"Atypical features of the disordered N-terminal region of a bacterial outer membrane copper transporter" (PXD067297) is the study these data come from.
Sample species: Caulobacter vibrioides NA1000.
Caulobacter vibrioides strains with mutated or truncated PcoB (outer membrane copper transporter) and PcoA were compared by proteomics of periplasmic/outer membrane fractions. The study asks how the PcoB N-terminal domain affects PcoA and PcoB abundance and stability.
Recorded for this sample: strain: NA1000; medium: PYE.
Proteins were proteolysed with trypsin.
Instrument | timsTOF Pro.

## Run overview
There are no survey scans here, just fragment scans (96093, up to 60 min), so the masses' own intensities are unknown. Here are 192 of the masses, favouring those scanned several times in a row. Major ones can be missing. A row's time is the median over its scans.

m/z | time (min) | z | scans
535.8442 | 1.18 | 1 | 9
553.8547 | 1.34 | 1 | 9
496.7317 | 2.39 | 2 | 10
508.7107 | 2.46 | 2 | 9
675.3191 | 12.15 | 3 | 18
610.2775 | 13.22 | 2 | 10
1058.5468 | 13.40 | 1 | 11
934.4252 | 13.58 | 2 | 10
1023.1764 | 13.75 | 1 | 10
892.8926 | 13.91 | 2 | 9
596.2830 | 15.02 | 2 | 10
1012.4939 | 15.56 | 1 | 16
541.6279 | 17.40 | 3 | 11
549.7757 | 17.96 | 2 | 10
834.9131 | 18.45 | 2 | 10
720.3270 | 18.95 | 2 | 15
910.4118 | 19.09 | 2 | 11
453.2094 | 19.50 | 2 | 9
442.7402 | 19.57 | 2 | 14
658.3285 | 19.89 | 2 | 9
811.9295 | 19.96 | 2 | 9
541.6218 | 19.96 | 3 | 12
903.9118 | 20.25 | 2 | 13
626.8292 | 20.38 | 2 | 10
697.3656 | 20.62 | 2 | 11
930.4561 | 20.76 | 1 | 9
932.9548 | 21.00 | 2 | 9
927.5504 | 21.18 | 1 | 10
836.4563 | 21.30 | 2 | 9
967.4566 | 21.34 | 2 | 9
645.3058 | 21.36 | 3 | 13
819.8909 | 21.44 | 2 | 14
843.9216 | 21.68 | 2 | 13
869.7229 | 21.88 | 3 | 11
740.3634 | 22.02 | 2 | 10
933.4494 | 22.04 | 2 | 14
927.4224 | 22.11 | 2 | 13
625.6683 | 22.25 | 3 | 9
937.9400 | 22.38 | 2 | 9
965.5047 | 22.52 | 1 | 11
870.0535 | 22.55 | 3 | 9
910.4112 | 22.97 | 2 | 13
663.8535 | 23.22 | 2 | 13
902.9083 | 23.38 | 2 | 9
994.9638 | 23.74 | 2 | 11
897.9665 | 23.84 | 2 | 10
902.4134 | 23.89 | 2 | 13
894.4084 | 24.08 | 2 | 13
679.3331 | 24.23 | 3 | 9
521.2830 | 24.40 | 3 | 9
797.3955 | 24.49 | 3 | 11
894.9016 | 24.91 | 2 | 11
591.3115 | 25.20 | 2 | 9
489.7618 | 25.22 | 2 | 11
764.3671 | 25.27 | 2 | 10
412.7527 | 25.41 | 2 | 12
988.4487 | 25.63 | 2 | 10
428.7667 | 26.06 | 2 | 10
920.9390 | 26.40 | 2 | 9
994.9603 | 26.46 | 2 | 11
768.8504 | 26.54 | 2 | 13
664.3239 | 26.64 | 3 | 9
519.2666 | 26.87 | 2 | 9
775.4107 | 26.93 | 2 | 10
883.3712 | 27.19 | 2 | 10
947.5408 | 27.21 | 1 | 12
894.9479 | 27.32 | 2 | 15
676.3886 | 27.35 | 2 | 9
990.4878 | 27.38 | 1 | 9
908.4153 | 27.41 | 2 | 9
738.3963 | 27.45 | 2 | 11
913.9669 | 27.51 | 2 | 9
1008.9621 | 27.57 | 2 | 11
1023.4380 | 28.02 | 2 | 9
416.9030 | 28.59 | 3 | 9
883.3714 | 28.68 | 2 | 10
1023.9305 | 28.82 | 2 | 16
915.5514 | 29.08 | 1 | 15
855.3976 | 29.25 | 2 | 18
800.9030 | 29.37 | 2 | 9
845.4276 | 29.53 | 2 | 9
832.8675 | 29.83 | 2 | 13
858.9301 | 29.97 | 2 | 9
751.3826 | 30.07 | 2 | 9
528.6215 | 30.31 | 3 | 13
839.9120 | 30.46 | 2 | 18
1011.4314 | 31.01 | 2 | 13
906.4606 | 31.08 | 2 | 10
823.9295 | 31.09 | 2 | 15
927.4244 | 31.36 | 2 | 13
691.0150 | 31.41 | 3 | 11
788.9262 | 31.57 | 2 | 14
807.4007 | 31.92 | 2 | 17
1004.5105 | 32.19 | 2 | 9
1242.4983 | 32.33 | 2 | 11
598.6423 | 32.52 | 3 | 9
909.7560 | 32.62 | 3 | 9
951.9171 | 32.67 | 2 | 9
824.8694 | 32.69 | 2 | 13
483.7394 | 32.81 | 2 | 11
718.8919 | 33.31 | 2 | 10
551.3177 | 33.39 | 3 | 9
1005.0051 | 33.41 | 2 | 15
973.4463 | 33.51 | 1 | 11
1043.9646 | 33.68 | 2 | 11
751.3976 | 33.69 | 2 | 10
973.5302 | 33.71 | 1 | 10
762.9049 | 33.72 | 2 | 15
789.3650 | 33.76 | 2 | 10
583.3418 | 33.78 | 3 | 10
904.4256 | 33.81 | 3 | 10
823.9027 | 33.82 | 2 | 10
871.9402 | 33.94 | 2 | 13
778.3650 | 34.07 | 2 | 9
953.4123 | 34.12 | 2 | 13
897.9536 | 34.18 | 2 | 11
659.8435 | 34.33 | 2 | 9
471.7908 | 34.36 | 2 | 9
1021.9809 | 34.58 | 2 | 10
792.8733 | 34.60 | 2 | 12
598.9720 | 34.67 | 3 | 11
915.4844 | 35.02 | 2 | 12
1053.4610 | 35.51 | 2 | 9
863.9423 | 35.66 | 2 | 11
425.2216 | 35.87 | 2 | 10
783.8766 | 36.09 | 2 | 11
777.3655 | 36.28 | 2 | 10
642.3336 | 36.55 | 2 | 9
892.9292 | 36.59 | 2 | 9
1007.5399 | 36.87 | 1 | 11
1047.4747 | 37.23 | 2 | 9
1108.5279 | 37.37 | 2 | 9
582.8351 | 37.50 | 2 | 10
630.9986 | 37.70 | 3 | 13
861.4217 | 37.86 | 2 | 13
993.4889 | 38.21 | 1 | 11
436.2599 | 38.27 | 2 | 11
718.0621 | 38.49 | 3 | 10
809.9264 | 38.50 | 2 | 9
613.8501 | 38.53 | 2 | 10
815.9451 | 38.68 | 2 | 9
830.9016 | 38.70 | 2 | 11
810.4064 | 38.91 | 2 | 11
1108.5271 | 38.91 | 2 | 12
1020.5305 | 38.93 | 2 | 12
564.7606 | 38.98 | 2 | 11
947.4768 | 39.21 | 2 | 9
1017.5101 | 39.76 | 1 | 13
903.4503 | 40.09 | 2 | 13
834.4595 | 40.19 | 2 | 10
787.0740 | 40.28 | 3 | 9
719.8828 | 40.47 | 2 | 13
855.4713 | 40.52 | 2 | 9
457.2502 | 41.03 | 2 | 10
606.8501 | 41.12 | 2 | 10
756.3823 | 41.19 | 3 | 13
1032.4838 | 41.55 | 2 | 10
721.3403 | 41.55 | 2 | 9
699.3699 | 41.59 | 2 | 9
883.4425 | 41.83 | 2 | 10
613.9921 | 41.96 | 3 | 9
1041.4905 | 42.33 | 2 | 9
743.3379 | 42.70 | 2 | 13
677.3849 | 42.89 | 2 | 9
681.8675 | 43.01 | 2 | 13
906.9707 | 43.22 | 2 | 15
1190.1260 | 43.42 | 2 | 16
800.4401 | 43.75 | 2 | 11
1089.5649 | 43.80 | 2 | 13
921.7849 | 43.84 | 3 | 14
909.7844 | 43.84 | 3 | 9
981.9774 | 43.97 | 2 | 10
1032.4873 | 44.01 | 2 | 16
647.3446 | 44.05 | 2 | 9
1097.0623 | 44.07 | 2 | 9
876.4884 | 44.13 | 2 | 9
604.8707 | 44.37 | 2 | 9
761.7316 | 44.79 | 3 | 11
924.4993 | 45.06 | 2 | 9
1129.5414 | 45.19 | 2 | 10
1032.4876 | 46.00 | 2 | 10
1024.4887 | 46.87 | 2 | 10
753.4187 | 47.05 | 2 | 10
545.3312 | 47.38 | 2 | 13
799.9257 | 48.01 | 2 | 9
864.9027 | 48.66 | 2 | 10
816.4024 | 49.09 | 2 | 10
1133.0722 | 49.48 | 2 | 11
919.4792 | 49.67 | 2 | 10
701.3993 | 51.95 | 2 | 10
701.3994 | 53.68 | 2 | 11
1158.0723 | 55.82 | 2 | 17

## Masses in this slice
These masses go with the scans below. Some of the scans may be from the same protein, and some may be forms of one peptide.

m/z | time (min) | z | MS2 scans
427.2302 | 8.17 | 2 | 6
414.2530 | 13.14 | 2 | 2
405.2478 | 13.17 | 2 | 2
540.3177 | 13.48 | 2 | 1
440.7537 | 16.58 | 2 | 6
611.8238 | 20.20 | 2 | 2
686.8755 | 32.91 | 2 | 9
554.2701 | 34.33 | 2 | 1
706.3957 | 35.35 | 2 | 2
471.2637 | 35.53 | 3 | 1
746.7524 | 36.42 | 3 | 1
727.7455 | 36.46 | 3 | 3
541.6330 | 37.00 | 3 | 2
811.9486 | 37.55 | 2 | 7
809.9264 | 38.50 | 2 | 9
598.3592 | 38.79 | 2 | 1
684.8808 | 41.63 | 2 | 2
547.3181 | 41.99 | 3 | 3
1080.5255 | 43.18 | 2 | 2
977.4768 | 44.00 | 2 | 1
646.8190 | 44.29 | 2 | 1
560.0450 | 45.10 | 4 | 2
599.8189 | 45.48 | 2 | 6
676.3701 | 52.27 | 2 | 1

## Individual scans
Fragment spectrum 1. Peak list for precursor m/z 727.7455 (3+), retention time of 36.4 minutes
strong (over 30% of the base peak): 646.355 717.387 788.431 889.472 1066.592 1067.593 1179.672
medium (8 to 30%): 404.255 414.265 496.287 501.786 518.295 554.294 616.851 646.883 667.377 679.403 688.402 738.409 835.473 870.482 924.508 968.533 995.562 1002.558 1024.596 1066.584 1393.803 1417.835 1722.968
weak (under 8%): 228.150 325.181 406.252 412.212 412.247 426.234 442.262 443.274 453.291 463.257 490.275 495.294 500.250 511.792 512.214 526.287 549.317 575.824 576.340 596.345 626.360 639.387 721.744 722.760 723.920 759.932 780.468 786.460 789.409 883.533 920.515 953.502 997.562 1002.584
Putative peptide: LTQVAPAKDAAILTAAGANSGLK - 99%
From: OmpW family outer membrane cation channel (ompW, A0A0H3C811)
Peak labels:
- y8, 717.387
- y7, 646.355
- y9, 788.431
- y10, 889.472
- b12, 1179.672
- b11 M+1, 1067.593
- b11, 1066.592
- b14, 1393.803
- y11, 1002.558
- internal PAKDAA, 554.294
- y4, 404.255
- b13^2, 646.883
- y11^2, 501.786
- b10, 995.562
- y19-17, 1722.968
- y19^2, 870.482
- b14-18^2, 688.402
- b9, 924.508
- y5, 518.295
- b4, 442.262
- b15-18^2, 723.920
- b16-17^2, 759.932
- b3-18, 325.181
- y12-18^2, 549.317
- b5-18, 495.294
- precursor-18^3, 721.744

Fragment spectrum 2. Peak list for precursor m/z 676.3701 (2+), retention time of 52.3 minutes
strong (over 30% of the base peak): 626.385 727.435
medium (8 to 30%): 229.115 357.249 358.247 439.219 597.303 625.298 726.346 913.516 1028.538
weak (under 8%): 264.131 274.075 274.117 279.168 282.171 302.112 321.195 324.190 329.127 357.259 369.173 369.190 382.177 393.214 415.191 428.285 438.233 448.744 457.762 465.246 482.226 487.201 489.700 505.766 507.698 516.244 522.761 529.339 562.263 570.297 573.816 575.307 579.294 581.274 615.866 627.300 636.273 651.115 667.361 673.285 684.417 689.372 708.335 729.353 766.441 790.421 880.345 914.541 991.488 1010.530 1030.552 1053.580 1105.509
Putative peptide: [Gln->pyro-Glu]-QVLDWTPTAPLK - 99%
From: dTDP-glucose 4,6-dehydratase (CCNA_01204, A0A0H3C7D3)
Peak labels:
- y6, 626.385
- y7, 727.435
- y8, 913.516
- b5, 625.298
- b6, 726.346
- b4, 439.219
- y3, 357.249
- a5, 597.303
- y9, 1028.538
- internal LDWT, 516.244
- y4, 428.285
- precursor-18^2, 667.361
- internal DW, 302.112
- y8-17^2, 448.744
- y9-18, 1010.530
- y5, 529.339
- b6-18, 708.335
- internal DW-28, 274.117
- y9-18^2, 505.766
- b3, 324.190

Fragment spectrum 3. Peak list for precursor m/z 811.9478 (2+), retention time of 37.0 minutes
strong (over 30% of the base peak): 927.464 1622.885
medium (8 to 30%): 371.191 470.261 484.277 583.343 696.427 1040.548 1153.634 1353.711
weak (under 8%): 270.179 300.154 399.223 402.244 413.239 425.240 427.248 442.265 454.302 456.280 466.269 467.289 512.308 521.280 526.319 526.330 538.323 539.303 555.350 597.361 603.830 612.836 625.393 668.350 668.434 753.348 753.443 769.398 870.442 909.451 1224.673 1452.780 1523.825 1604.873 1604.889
Putative peptide: VAVEAILGTTEHNIR - 99%
From: OmpW family outer membrane cation channel (ompW, A0A0H3C811)
Peak labels:
- precursor, 1622.885
- y8, 927.464
- y9, 1040.548
- b6, 583.343
- b5, 470.261
- internal AVEA, 371.191
- y10, 1153.634
- b7, 696.427
- y12, 1353.711
- y13, 1452.780
- y6, 769.398
- y7, 870.442
- y5, 668.350
- internal AVE, 300.154
- b4, 399.223
- y8-18, 909.451
- y4, 539.303
- y11, 1224.673
- a6, 555.350
- b8, 753.443
- y11^2, 612.836
- y14, 1523.825
- a5, 442.265
- y3, 402.244
- b3, 270.179
- y11-18^2, 603.830
- a7, 668.434
- internal VEAI, 413.239

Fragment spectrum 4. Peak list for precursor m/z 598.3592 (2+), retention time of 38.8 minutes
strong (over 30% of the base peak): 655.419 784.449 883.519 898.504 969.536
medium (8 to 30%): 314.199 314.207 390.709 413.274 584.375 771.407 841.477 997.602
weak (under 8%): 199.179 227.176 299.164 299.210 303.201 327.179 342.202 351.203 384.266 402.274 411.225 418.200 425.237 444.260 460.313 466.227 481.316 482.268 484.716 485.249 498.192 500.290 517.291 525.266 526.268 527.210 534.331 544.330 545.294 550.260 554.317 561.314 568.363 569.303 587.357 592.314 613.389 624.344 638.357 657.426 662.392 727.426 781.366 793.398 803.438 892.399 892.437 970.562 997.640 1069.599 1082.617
Putative peptide: LLAGGGPLDVVGK - 99%
From: Single-stranded-DNA-specific exonuclease RecJ (recJ, A0A0H3C6L4)
Peak labels:
- y11, 969.536
- y10, 898.504
- y8, 784.449
- y9, 841.477
- internal PLDV, 425.237
- b2, 227.176
- a2, 199.179
- y3, 303.201
- y12, 1082.617
- y7, 727.426
- y5, 517.291
- y4, 402.274

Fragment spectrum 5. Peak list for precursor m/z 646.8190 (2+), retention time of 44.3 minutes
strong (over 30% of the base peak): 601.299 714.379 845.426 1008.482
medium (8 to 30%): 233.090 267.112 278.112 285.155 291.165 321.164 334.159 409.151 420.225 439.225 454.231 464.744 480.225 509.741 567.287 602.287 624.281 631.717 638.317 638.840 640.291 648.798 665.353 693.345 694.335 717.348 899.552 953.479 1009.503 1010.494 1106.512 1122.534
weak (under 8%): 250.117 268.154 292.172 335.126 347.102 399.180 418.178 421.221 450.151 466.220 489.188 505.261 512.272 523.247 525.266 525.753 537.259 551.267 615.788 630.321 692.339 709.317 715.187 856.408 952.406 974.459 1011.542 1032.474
Putative peptide: GLNYMLFYSGK - 99%
From: OmpW family outer membrane cation channel (ompW, A0A0H3C811)
Peak labels:
- y7, 845.426
- y6, 714.379
- y5, 601.299
- y8, 1008.482
- y4, 454.231
- y9, 1122.534
- y3, 291.165
- internal NY, 278.112
- precursor-17^2, 638.317
- b3, 285.155
- internal NYM, 409.151
- internal NY-28, 250.117
- b6, 692.339

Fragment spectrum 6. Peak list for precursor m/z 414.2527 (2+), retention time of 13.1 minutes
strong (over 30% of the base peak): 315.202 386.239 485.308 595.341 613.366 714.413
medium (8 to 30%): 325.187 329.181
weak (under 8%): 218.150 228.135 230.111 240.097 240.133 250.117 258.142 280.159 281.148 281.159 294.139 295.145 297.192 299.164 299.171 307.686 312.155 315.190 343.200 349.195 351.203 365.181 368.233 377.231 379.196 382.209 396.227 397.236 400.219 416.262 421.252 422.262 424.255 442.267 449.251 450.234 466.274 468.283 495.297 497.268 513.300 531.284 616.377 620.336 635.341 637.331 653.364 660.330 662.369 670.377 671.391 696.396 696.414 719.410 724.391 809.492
Putative peptide: LTQVAPAK - 99%
From: OmpW family outer membrane cation channel (ompW, A0A0H3C811)
Peak labels:
- y3, 315.202
- y4, 386.239
- y5, 485.308
- y7, 714.413
- y6, 613.366
- b3-18, 325.187
- internal TQV, 329.181
- y7-18, 696.396
- y3-18, 297.192
- internal TQ, 230.111
- internal QVA, 299.171
- y2, 218.150
- b5, 513.300
- internal QV, 228.135
- b5-18, 495.297
- internal APA, 240.133
- internal TQVA, 400.219
- y7-17^2, 349.195
- b4-18, 424.255
- b4, 442.267
- b3, 343.200
- y5-17, 468.283

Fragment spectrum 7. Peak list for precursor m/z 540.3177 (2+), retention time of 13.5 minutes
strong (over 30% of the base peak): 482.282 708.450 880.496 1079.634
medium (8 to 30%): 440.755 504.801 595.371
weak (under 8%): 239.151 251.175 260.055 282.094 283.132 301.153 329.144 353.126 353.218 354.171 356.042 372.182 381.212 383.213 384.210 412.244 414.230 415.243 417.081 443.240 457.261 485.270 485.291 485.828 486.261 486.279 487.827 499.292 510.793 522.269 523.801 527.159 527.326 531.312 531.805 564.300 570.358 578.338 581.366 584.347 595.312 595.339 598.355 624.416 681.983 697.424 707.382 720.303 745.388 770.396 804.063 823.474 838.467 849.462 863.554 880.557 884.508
Putative peptide: AKGDLIVHAR - 99%
From: OmpW family outer membrane cation channel (ompW, A0A0H3C811)
Peak labels:
- precursor, 1079.634
- y8, 880.496
- y4, 482.282
- y6, 708.450
- y9^2, 504.801
- y5, 595.371
- y8^2, 440.755
- b4, 372.182
- b6, 598.355
- y3, 383.213
- internal KGDL, 414.230
- y7, 823.474
- y7^2, 412.244
- b7, 697.424
- b3-18, 239.151
- a6, 570.358
- precursor-17^2, 531.805
- precursor-18^2, 531.312
- y5-17, 578.338
- b5, 485.270

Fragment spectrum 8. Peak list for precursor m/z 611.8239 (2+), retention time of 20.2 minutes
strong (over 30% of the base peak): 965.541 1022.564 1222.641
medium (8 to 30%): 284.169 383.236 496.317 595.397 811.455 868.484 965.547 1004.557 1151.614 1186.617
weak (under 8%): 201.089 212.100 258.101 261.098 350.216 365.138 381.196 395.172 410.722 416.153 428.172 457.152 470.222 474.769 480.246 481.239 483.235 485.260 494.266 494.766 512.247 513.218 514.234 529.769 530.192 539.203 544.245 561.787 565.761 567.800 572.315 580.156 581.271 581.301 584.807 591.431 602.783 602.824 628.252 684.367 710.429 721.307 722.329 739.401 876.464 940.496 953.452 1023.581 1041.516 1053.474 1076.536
Putative peptide: AQ[Deamidated]GPGTDVLVHK - 98%
From: OmpW family outer membrane cation channel (ompW, A0A0H3C811)
Peak labels:
- precursor, 1222.641
- y9, 965.541
- y10, 1022.564
- y10-18, 1004.557
- y8, 868.484
- y5, 595.397
- y11, 1151.614
- y2, 284.169
- y7, 811.455
- y4, 496.317
- y3, 383.236
- y6, 710.429
- b11, 1076.536
- precursor-18^2, 602.824
- b2, 201.089
- b11-18^2, 529.769
- y9-17^2, 474.769
- internal PGTDV, 470.222
- internal LVH, 350.216
- y11-17^2, 567.800
- b7, 628.252

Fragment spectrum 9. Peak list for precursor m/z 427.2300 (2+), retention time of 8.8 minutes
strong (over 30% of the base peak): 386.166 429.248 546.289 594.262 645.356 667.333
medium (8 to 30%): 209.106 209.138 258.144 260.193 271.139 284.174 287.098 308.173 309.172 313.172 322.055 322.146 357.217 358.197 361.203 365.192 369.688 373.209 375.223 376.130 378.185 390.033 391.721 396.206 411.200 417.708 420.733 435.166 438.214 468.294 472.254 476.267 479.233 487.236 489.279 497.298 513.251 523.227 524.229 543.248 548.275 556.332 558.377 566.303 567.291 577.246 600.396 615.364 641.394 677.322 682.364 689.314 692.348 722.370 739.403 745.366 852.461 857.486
Putative peptide: AHVGNDIK - 85%
From: OmpW family outer membrane cation channel (ompW, A0A0H3C811)
Peak labels:
- y6, 645.356
- b6, 594.262
- internal VGND, 386.166
- y5, 546.289
- internal GND, 287.098
- b6-17, 577.246
- b3, 308.173
- b5, 479.233
- y2, 260.193
- b4, 365.192
- y3, 375.223
- b2, 209.106
- y3-17, 358.197
- internal VGN, 271.139
- y3-18, 357.217

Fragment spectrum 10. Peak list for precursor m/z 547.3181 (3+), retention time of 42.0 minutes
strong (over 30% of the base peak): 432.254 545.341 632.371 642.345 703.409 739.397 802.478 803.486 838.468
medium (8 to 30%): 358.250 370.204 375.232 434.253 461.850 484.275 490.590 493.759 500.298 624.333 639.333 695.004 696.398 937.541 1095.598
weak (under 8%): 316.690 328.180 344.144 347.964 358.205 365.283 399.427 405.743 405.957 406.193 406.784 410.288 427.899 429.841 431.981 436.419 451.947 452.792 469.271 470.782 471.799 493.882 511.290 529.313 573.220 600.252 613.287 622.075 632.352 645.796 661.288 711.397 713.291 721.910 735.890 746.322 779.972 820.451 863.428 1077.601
Putative peptide: AKVDLDPVVASIGLSR - 99%
From: OmpW family outer membrane cation channel (ompW, A0A0H3C811)
Peak labels:
- y7, 703.409
- y4, 432.254
- b8, 838.468
- y6, 632.371
- b6, 642.345
- b7, 739.397
- y8, 802.478
- y5, 545.341
- b9, 937.541
- b6-18, 624.333
- b7^2, 370.204
- y3, 375.232
- b11, 1095.598
- y6^2, 316.690
- b8-18, 820.451
- b11-18, 1077.601
- internal DLD, 344.144
- y3-17, 358.205
- b9^2, 469.271

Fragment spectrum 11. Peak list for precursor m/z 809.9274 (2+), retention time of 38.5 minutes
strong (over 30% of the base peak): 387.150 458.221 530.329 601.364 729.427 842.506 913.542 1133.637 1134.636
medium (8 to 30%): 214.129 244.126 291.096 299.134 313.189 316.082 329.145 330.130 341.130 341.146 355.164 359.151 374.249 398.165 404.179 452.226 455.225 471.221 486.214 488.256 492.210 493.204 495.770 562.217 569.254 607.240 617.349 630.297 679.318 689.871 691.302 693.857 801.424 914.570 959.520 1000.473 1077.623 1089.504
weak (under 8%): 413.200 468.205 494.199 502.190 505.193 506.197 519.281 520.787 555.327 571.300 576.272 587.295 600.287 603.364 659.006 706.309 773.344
Putative peptide: VDDGVGYALQAGVNIK - 99%
From: OmpW family outer membrane cation channel (ompW, A0A0H3C811)
Peak labels:
- y9, 913.542
- y8, 842.506
- y11 M+1, 1134.636
- y11, 1133.637
- y7, 729.427
- b4, 387.150
- y5, 530.329
- a5, 458.221
- y6, 601.364
- precursor-17^2, 801.424
- b5, 486.214
- b3, 330.130
- internal ALQ, 313.189
- b10-18, 1000.473
- internal DGVG, 329.145
- b11, 1089.504
- b7, 706.309
- b5-18, 468.205

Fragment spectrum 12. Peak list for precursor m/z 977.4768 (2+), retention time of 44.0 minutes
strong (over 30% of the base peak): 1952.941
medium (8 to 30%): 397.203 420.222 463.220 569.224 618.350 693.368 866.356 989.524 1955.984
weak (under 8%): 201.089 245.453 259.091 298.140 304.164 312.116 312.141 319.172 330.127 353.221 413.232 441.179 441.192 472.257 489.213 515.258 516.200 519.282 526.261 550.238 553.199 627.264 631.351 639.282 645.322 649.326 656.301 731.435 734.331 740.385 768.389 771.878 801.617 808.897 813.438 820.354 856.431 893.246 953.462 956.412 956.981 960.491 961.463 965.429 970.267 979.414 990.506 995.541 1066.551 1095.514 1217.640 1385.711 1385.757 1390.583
Putative peptide: none found

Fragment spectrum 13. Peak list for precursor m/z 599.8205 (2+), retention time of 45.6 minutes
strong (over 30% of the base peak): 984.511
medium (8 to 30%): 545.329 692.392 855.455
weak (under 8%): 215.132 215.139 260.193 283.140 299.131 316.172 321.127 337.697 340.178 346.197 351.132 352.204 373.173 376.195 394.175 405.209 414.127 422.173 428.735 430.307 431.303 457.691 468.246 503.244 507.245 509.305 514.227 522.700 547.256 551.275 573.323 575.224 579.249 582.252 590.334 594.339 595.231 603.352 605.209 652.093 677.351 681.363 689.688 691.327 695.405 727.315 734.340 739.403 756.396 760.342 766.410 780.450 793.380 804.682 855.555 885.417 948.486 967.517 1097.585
Putative peptide: TIEYFDGLLK - 99%
From: dTDP-glucose 4,6-dehydratase (CCNA_01204, A0A0H3C7D3)
Peak labels:
- y8, 984.511
- y7, 855.455
- y6, 692.392
- y5, 545.329
- y4, 430.307
- y2, 260.193
- y6-18^2, 337.697
- b2, 215.139
- b4, 507.245
- y9, 1097.585

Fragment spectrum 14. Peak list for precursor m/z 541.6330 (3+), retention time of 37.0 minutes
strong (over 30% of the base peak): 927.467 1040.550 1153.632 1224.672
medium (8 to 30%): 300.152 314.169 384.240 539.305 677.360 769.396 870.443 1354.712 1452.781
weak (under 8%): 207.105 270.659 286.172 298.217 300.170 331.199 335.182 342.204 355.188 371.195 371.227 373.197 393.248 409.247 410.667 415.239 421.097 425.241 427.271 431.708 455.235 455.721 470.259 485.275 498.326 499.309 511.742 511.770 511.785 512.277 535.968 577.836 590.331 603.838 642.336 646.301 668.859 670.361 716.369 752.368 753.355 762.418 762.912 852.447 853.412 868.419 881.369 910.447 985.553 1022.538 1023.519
The same neutral mass as scan 3, at another charge and at about the same time. Shared peaks include that scan's y4, y6, y7, y8, y9, y10, y11 and y13.
Putative peptide: VAVEAILGTTEHNIR - 99%
From: OmpW family outer membrane cation channel (ompW, A0A0H3C811)
Peak labels:
- y9, 1040.550
- y8, 927.467
- y11, 1224.672
- y10, 1153.632
- y6, 769.396
- internal EAI, 314.169
- y13, 1452.781
- y4, 539.305
- y7, 870.443
- y12^2, 677.360
- internal AVEA, 371.195
- y9-18, 1022.538
- y8-17^2, 455.721
- y8-18^2, 455.235
- y9-18^2, 511.770
- b5, 470.259
- y6-17, 752.368
- y9-17, 1023.519
- y14^2, 762.418
- y7-17, 853.412
- y11-18^2, 603.838

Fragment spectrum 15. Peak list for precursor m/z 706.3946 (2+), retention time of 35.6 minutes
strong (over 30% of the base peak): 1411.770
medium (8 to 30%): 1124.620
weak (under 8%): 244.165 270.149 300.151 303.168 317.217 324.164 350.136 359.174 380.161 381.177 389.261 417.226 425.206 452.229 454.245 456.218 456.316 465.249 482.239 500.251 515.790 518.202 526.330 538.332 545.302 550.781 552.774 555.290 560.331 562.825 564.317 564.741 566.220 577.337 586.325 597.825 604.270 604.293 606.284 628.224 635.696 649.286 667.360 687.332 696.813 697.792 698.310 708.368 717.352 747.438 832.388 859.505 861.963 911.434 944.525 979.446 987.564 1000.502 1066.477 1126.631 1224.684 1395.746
Putative peptide: TSVHGAINMLGLAK - 90%
From: dTDP-glucose 4,6-dehydratase (CCNA_01204, A0A0H3C7D3)
Peak labels:
- precursor, 1411.770
- y11, 1124.620
- b4, 425.206
- y8, 859.505
- y11^2, 562.825
- y10, 987.564
- b12^2, 597.825
- b3-18, 270.149
- b9, 911.434
- b5, 482.239
- b9^2, 456.218

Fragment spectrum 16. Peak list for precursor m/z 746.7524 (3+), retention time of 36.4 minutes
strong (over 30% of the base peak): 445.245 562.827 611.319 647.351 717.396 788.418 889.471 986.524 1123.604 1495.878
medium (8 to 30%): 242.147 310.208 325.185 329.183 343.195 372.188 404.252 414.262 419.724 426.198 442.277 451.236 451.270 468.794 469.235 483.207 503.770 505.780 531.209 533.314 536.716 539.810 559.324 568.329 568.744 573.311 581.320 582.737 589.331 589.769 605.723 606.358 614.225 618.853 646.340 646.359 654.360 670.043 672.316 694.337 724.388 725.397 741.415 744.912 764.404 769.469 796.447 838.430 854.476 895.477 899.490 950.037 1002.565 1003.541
Putative peptide: LTQVAPAK[Carbamidomethyl]DAAILTAAGANSGLK - 35%
From: OmpW family outer membrane cation channel (ompW, A0A0H3C811), if the peptide is right
Peak labels:
- b11, 1123.604
- y8, 717.396
- y10^2, 445.245
- y10, 889.471
- y9, 788.418
- internal PAK[Carbamidomethyl]DAA, 611.319
- y7, 646.359
- internal TQV, 329.183
- b3-18, 325.185
- b3, 343.195
- y11, 1002.565
- b12^2, 618.853
- y4, 404.252
- y18-18^2, 854.476
- y21-18^2, 1003.541
- y6, 589.331
- internal AK[Carbamidomethyl]D, 372.188

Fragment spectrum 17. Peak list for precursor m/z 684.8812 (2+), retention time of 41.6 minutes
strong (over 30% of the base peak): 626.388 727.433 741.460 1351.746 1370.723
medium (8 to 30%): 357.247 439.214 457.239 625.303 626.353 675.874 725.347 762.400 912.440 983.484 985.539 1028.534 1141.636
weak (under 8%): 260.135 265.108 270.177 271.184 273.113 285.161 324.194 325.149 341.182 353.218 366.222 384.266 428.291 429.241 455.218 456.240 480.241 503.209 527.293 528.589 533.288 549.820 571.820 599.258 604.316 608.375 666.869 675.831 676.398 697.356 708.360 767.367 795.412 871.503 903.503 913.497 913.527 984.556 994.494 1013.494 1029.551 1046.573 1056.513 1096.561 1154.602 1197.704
Relative to scan 2, the neutral mass is about 17.02 Da heavier. Recurring here: scan 2's y3, y4, y6, y7, y8 and y9. Moved by the same mass: that scan's b4 to 456.240.
Putative peptide: QVLDWTPTAPLK - 99%
From: dTDP-glucose 4,6-dehydratase (CCNA_01204, A0A0H3C7D3)
Peak labels:
- y6, 626.388
- y7, 727.433
- precursor-18^2, 675.874
- b4-17, 439.214
- y10, 1141.636
- b6-18, 725.347
- y3, 357.247
- b5-17, 625.303
- y9, 1028.534
- y8, 913.527
- b4, 456.240
- y6-18, 608.375
- b3-17, 324.194
- b9-18, 994.494
- y4, 428.291
Probable second peptide in the scan: SGQLAGFEVDFAK/2 at m/z 684.84, with b5 457.239, y6 708.360, y8 912.440, y9 983.484, y10 1096.561

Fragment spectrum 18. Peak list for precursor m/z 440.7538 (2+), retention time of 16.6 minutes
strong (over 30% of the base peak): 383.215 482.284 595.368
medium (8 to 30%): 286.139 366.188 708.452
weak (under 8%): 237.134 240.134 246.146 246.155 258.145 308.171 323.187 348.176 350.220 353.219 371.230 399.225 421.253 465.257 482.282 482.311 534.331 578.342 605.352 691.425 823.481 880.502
Compared with scan 7, this peptide measures about 199.13 Da lighter. The peaks in common include that scan's y3, y4, y5, y6 and y7. Shifted by that mass: scan 7's b5 to 286.139 (b3 here), b6 to 399.225 (b4 here).
Putative peptide: GDLIVHAR - 99%
From: OmpW family outer membrane cation channel (ompW, A0A0H3C811)
Peak labels:
- y4, 482.284
- y5, 595.368
- y3, 383.215
- y6, 708.452
- b3, 286.139
- y3-17, 366.188
- y4-17, 465.257
- y2, 246.155
- internal VH, 237.134
- y5-17, 578.342
- precursor, 880.502
- b4, 399.225
- internal IVH, 350.220
- a4, 371.230
- internal VHA, 308.171
- y7, 823.481
- internal IVHA, 421.253
- y6-17, 691.425
- a3, 258.145

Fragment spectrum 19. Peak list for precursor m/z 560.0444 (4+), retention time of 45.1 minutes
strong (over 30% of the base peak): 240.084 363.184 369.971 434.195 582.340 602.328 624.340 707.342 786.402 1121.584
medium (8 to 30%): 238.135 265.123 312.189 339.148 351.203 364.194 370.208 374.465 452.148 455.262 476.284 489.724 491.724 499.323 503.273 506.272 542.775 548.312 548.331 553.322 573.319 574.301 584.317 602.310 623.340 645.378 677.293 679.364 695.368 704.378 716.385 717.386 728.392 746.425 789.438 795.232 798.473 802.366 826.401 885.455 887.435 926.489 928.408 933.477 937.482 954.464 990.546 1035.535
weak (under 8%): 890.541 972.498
Putative peptide: AHVGNDIKPTLGFTYFLTDK - 90%
From: OmpW family outer membrane cation channel (ompW, A0A0H3C811)
Peak labels:
- y6, 786.402
- b12^2, 602.328
- y3, 363.184
- b7, 707.342
- b14-18^2, 717.386
- y5, 623.340
- y7, 887.435

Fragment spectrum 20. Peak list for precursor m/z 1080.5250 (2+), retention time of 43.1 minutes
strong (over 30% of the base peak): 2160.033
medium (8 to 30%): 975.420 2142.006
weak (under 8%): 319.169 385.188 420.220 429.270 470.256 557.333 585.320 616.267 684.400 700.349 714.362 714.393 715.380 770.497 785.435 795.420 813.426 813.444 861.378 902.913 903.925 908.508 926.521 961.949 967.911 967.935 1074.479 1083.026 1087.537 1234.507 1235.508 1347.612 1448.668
Putative peptide: LLETGAEVLC[Carbamidomethyl]VDNYYTGSR - 90%
From: dTDP-glucose 4,6-dehydratase (CCNA_01204, A0A0H3C7D3)
Peak labels:
- precursor, 2160.033
- y8, 975.420
- b8, 813.444
- b9, 926.521
- y10 M+1, 1235.508
- y10, 1234.507
- b6, 585.320
- y9, 1074.479
- y11, 1347.612
- a8, 785.435
- b8-18, 795.420
- b7, 714.362
- y4, 420.220
- y3, 319.169
- y16^2, 902.913
- a6, 557.333
- b9-18, 908.508

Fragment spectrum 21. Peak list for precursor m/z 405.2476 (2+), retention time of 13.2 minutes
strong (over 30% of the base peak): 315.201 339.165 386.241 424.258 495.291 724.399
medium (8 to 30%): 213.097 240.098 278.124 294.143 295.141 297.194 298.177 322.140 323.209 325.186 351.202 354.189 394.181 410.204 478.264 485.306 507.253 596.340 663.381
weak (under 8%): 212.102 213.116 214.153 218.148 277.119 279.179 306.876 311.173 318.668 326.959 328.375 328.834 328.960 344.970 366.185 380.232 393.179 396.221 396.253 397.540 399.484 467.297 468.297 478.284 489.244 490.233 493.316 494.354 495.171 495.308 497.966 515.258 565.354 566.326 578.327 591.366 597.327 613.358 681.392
Against scan 6, the neutral mass is about 18.01 Da lighter. Shared peaks include scan 6's y2, y3, y4, y5 and y6. Moved by the same mass: scan 6's b3 to 325.186, b4 to 424.258, b5 to 495.291.
Putative peptide: LT[Dehydrated]QVAPAK - 90%
From: OmpW family outer membrane cation channel (ompW, A0A0H3C811)
Peak labels:
- y3, 315.201
- y4, 386.241
- b5, 495.291
- b4, 424.258
- y6-17, 596.340
- y5, 485.306
- b3, 325.186
- b5-17, 478.264
- y3-17, 298.177
- b7, 663.381
- a3, 297.194
- internal QVAP, 396.221
- internal T[Dehydrated]QV, 311.173
- y2, 218.148
- y6, 613.358
- a5, 467.297
- internal T[Dehydrated]Q, 212.102

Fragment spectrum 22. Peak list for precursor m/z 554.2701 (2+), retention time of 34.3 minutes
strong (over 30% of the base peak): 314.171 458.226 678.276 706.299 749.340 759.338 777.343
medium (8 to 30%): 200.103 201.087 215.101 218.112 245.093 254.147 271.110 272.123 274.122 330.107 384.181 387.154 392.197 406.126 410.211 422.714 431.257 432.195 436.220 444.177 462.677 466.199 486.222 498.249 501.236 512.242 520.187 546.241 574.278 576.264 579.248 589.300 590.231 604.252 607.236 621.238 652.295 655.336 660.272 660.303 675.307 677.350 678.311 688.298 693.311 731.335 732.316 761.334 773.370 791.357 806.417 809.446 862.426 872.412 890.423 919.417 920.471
Compared with scan 11, the neutral mass is about 511.31 Da lighter. The peaks in common include that scan's b4, b5 and b7. Moved by the same mass: that scan's y7 to 218.112 (y2 here).
Putative peptide: VDDGVGYALQA - 99%
From: OmpW family outer membrane cation channel (ompW, A0A0H3C811)
Peak labels:
- b8, 777.343
- b7, 706.299
- y3-17, 314.171
- a8, 749.340
- b8-18, 759.338
- a5, 458.226
- a9, 862.426
- b4, 387.154
- b5, 486.222
- b9, 890.423
- b7-18, 688.298
- internal DGV, 272.123
- b2, 215.101
- y2, 218.112
- a7, 678.311
- y2-18, 200.103
- b9-18, 872.412
- y2-17, 201.087

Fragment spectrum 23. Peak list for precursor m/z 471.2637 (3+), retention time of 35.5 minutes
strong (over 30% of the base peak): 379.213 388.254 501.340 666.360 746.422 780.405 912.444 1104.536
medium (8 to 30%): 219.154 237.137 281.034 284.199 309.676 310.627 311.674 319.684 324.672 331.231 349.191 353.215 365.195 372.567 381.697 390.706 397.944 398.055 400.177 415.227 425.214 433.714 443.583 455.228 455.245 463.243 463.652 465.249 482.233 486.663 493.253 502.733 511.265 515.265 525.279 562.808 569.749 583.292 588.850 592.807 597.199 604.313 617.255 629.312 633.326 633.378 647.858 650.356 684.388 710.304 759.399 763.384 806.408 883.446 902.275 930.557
Putative peptide: TSVHGAINMLGLAK - 99%
From: dTDP-glucose 4,6-dehydratase (CCNA_01204, A0A0H3C7D3)
Peak labels:
- y5, 501.340
- b8, 780.405
- b7, 666.360
- y4, 388.254
- y7, 746.422
- b5, 482.233
- b13^2, 633.326
- b8^2, 390.706
- internal LGL, 284.199
- y3, 331.231
- b7-18^2, 324.672
- y11^2, 562.808
- b4, 425.214
- b8-18^2, 381.697
- y7-17^2, 365.195
- y9, 930.557
- b8-17, 763.384

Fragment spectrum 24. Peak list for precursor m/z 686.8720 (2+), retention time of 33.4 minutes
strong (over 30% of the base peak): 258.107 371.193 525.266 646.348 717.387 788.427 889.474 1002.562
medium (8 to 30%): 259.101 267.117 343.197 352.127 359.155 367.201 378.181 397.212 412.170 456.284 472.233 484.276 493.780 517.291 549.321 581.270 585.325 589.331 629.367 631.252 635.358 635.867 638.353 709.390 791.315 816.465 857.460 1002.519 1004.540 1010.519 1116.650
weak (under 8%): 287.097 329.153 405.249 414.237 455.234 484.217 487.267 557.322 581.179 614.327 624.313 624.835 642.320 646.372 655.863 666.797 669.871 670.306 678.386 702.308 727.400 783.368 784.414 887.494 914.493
Compared with scan 1, this peptide measures about 808.49 Da lighter. The peaks in common include that scan's y7, y8, y9, y10 and y11. Moved by the same mass: that scan's b11 to 258.107 (b3 here), b12 to 371.193 (b4 here), b14 to 585.325 (b6 here).
Putative peptide: DAAILTAAGANSGLK - 99%
From: OmpW family outer membrane cation channel (ompW, A0A0H3C811)
Peak labels:
- y10, 889.474
- b4, 371.193
- y11, 1002.562
- y7, 646.348
- y9, 788.427
- y8, 717.387
- b3, 258.107
- b8-18, 709.390
- a5, 456.284
- b7-18, 638.353
- y6, 589.331
- b6, 585.325
- a4, 343.197
- b5, 484.276
- y12-18^2, 549.321
- y14^2, 629.367
- b8, 727.400
- b9, 784.414

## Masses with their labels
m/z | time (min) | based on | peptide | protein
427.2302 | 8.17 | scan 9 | AHVGNDIK | ompW
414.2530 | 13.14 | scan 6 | LTQVAPAK | ompW
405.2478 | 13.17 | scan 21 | LT[Dehydrated]QVAPAK | ompW
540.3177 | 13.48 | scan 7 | AKGDLIVHAR | ompW
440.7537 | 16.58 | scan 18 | GDLIVHAR | ompW
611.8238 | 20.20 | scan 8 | AQ[Deamidated]GPGTDVLVHK | ompW
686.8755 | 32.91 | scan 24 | DAAILTAAGANSGLK | ompW
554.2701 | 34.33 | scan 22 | VDDGVGYALQA | ompW
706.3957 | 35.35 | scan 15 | TSVHGAINMLGLAK | dTDP-glucose 4,6-dehydratase (A0A0H3C7D3)
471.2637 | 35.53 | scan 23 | TSVHGAINMLGLAK | dTDP-glucose 4,6-dehydratase (A0A0H3C7D3)
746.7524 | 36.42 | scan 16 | LTQVAPAK[Carbamidomethyl]DAAILTAAGANSGLK (only a guess) | ompW, if the peptide is right
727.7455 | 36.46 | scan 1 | LTQVAPAKDAAILTAAGANSGLK | ompW
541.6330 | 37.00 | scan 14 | VAVEAILGTTEHNIR | ompW
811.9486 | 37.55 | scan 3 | VAVEAILGTTEHNIR | ompW
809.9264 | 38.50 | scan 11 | VDDGVGYALQAGVNIK | ompW
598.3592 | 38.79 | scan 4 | LLAGGGPLDVVGK | recJ
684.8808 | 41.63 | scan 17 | QVLDWTPTAPLK | dTDP-glucose 4,6-dehydratase (A0A0H3C7D3)
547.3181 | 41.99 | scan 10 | AKVDLDPVVASIGLSR | ompW
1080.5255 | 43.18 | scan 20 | LLETGAEVLC[Carbamidomethyl]VDNYYTGSR | dTDP-glucose 4,6-dehydratase (A0A0H3C7D3)
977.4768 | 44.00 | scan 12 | unlabelled | -
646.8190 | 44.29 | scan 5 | GLNYMLFYSGK | ompW
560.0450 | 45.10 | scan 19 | AHVGNDIKPTLGFTYFLTDK | ompW
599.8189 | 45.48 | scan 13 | TIEYFDGLLK | dTDP-glucose 4,6-dehydratase (A0A0H3C7D3)
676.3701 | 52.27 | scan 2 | [Gln->pyro-Glu]-QVLDWTPTAPLK | dTDP-glucose 4,6-dehydratase (A0A0H3C7D3)

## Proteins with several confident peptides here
- Scans 1, 3, 5, 6, 7, 8, 9, 10, 11, 14, 18, 19, 21, 22 and 24: 13 peptides of OmpW family outer membrane cation channel (ompW, A0A0H3C811). These scans cover residues 28-107, 134-144, 153-168 and 197-212 of its 214 residues. Scan 16 may belong here too.
- Scans 2, 13, 15, 17, 20 and 23: 4 peptides of dTDP-glucose 4,6-dehydratase (CCNA_01204, A0A0H3C7D3). These scans cover residues 23-41, 93-106, 287-298 and 304-313 of its 315 residues.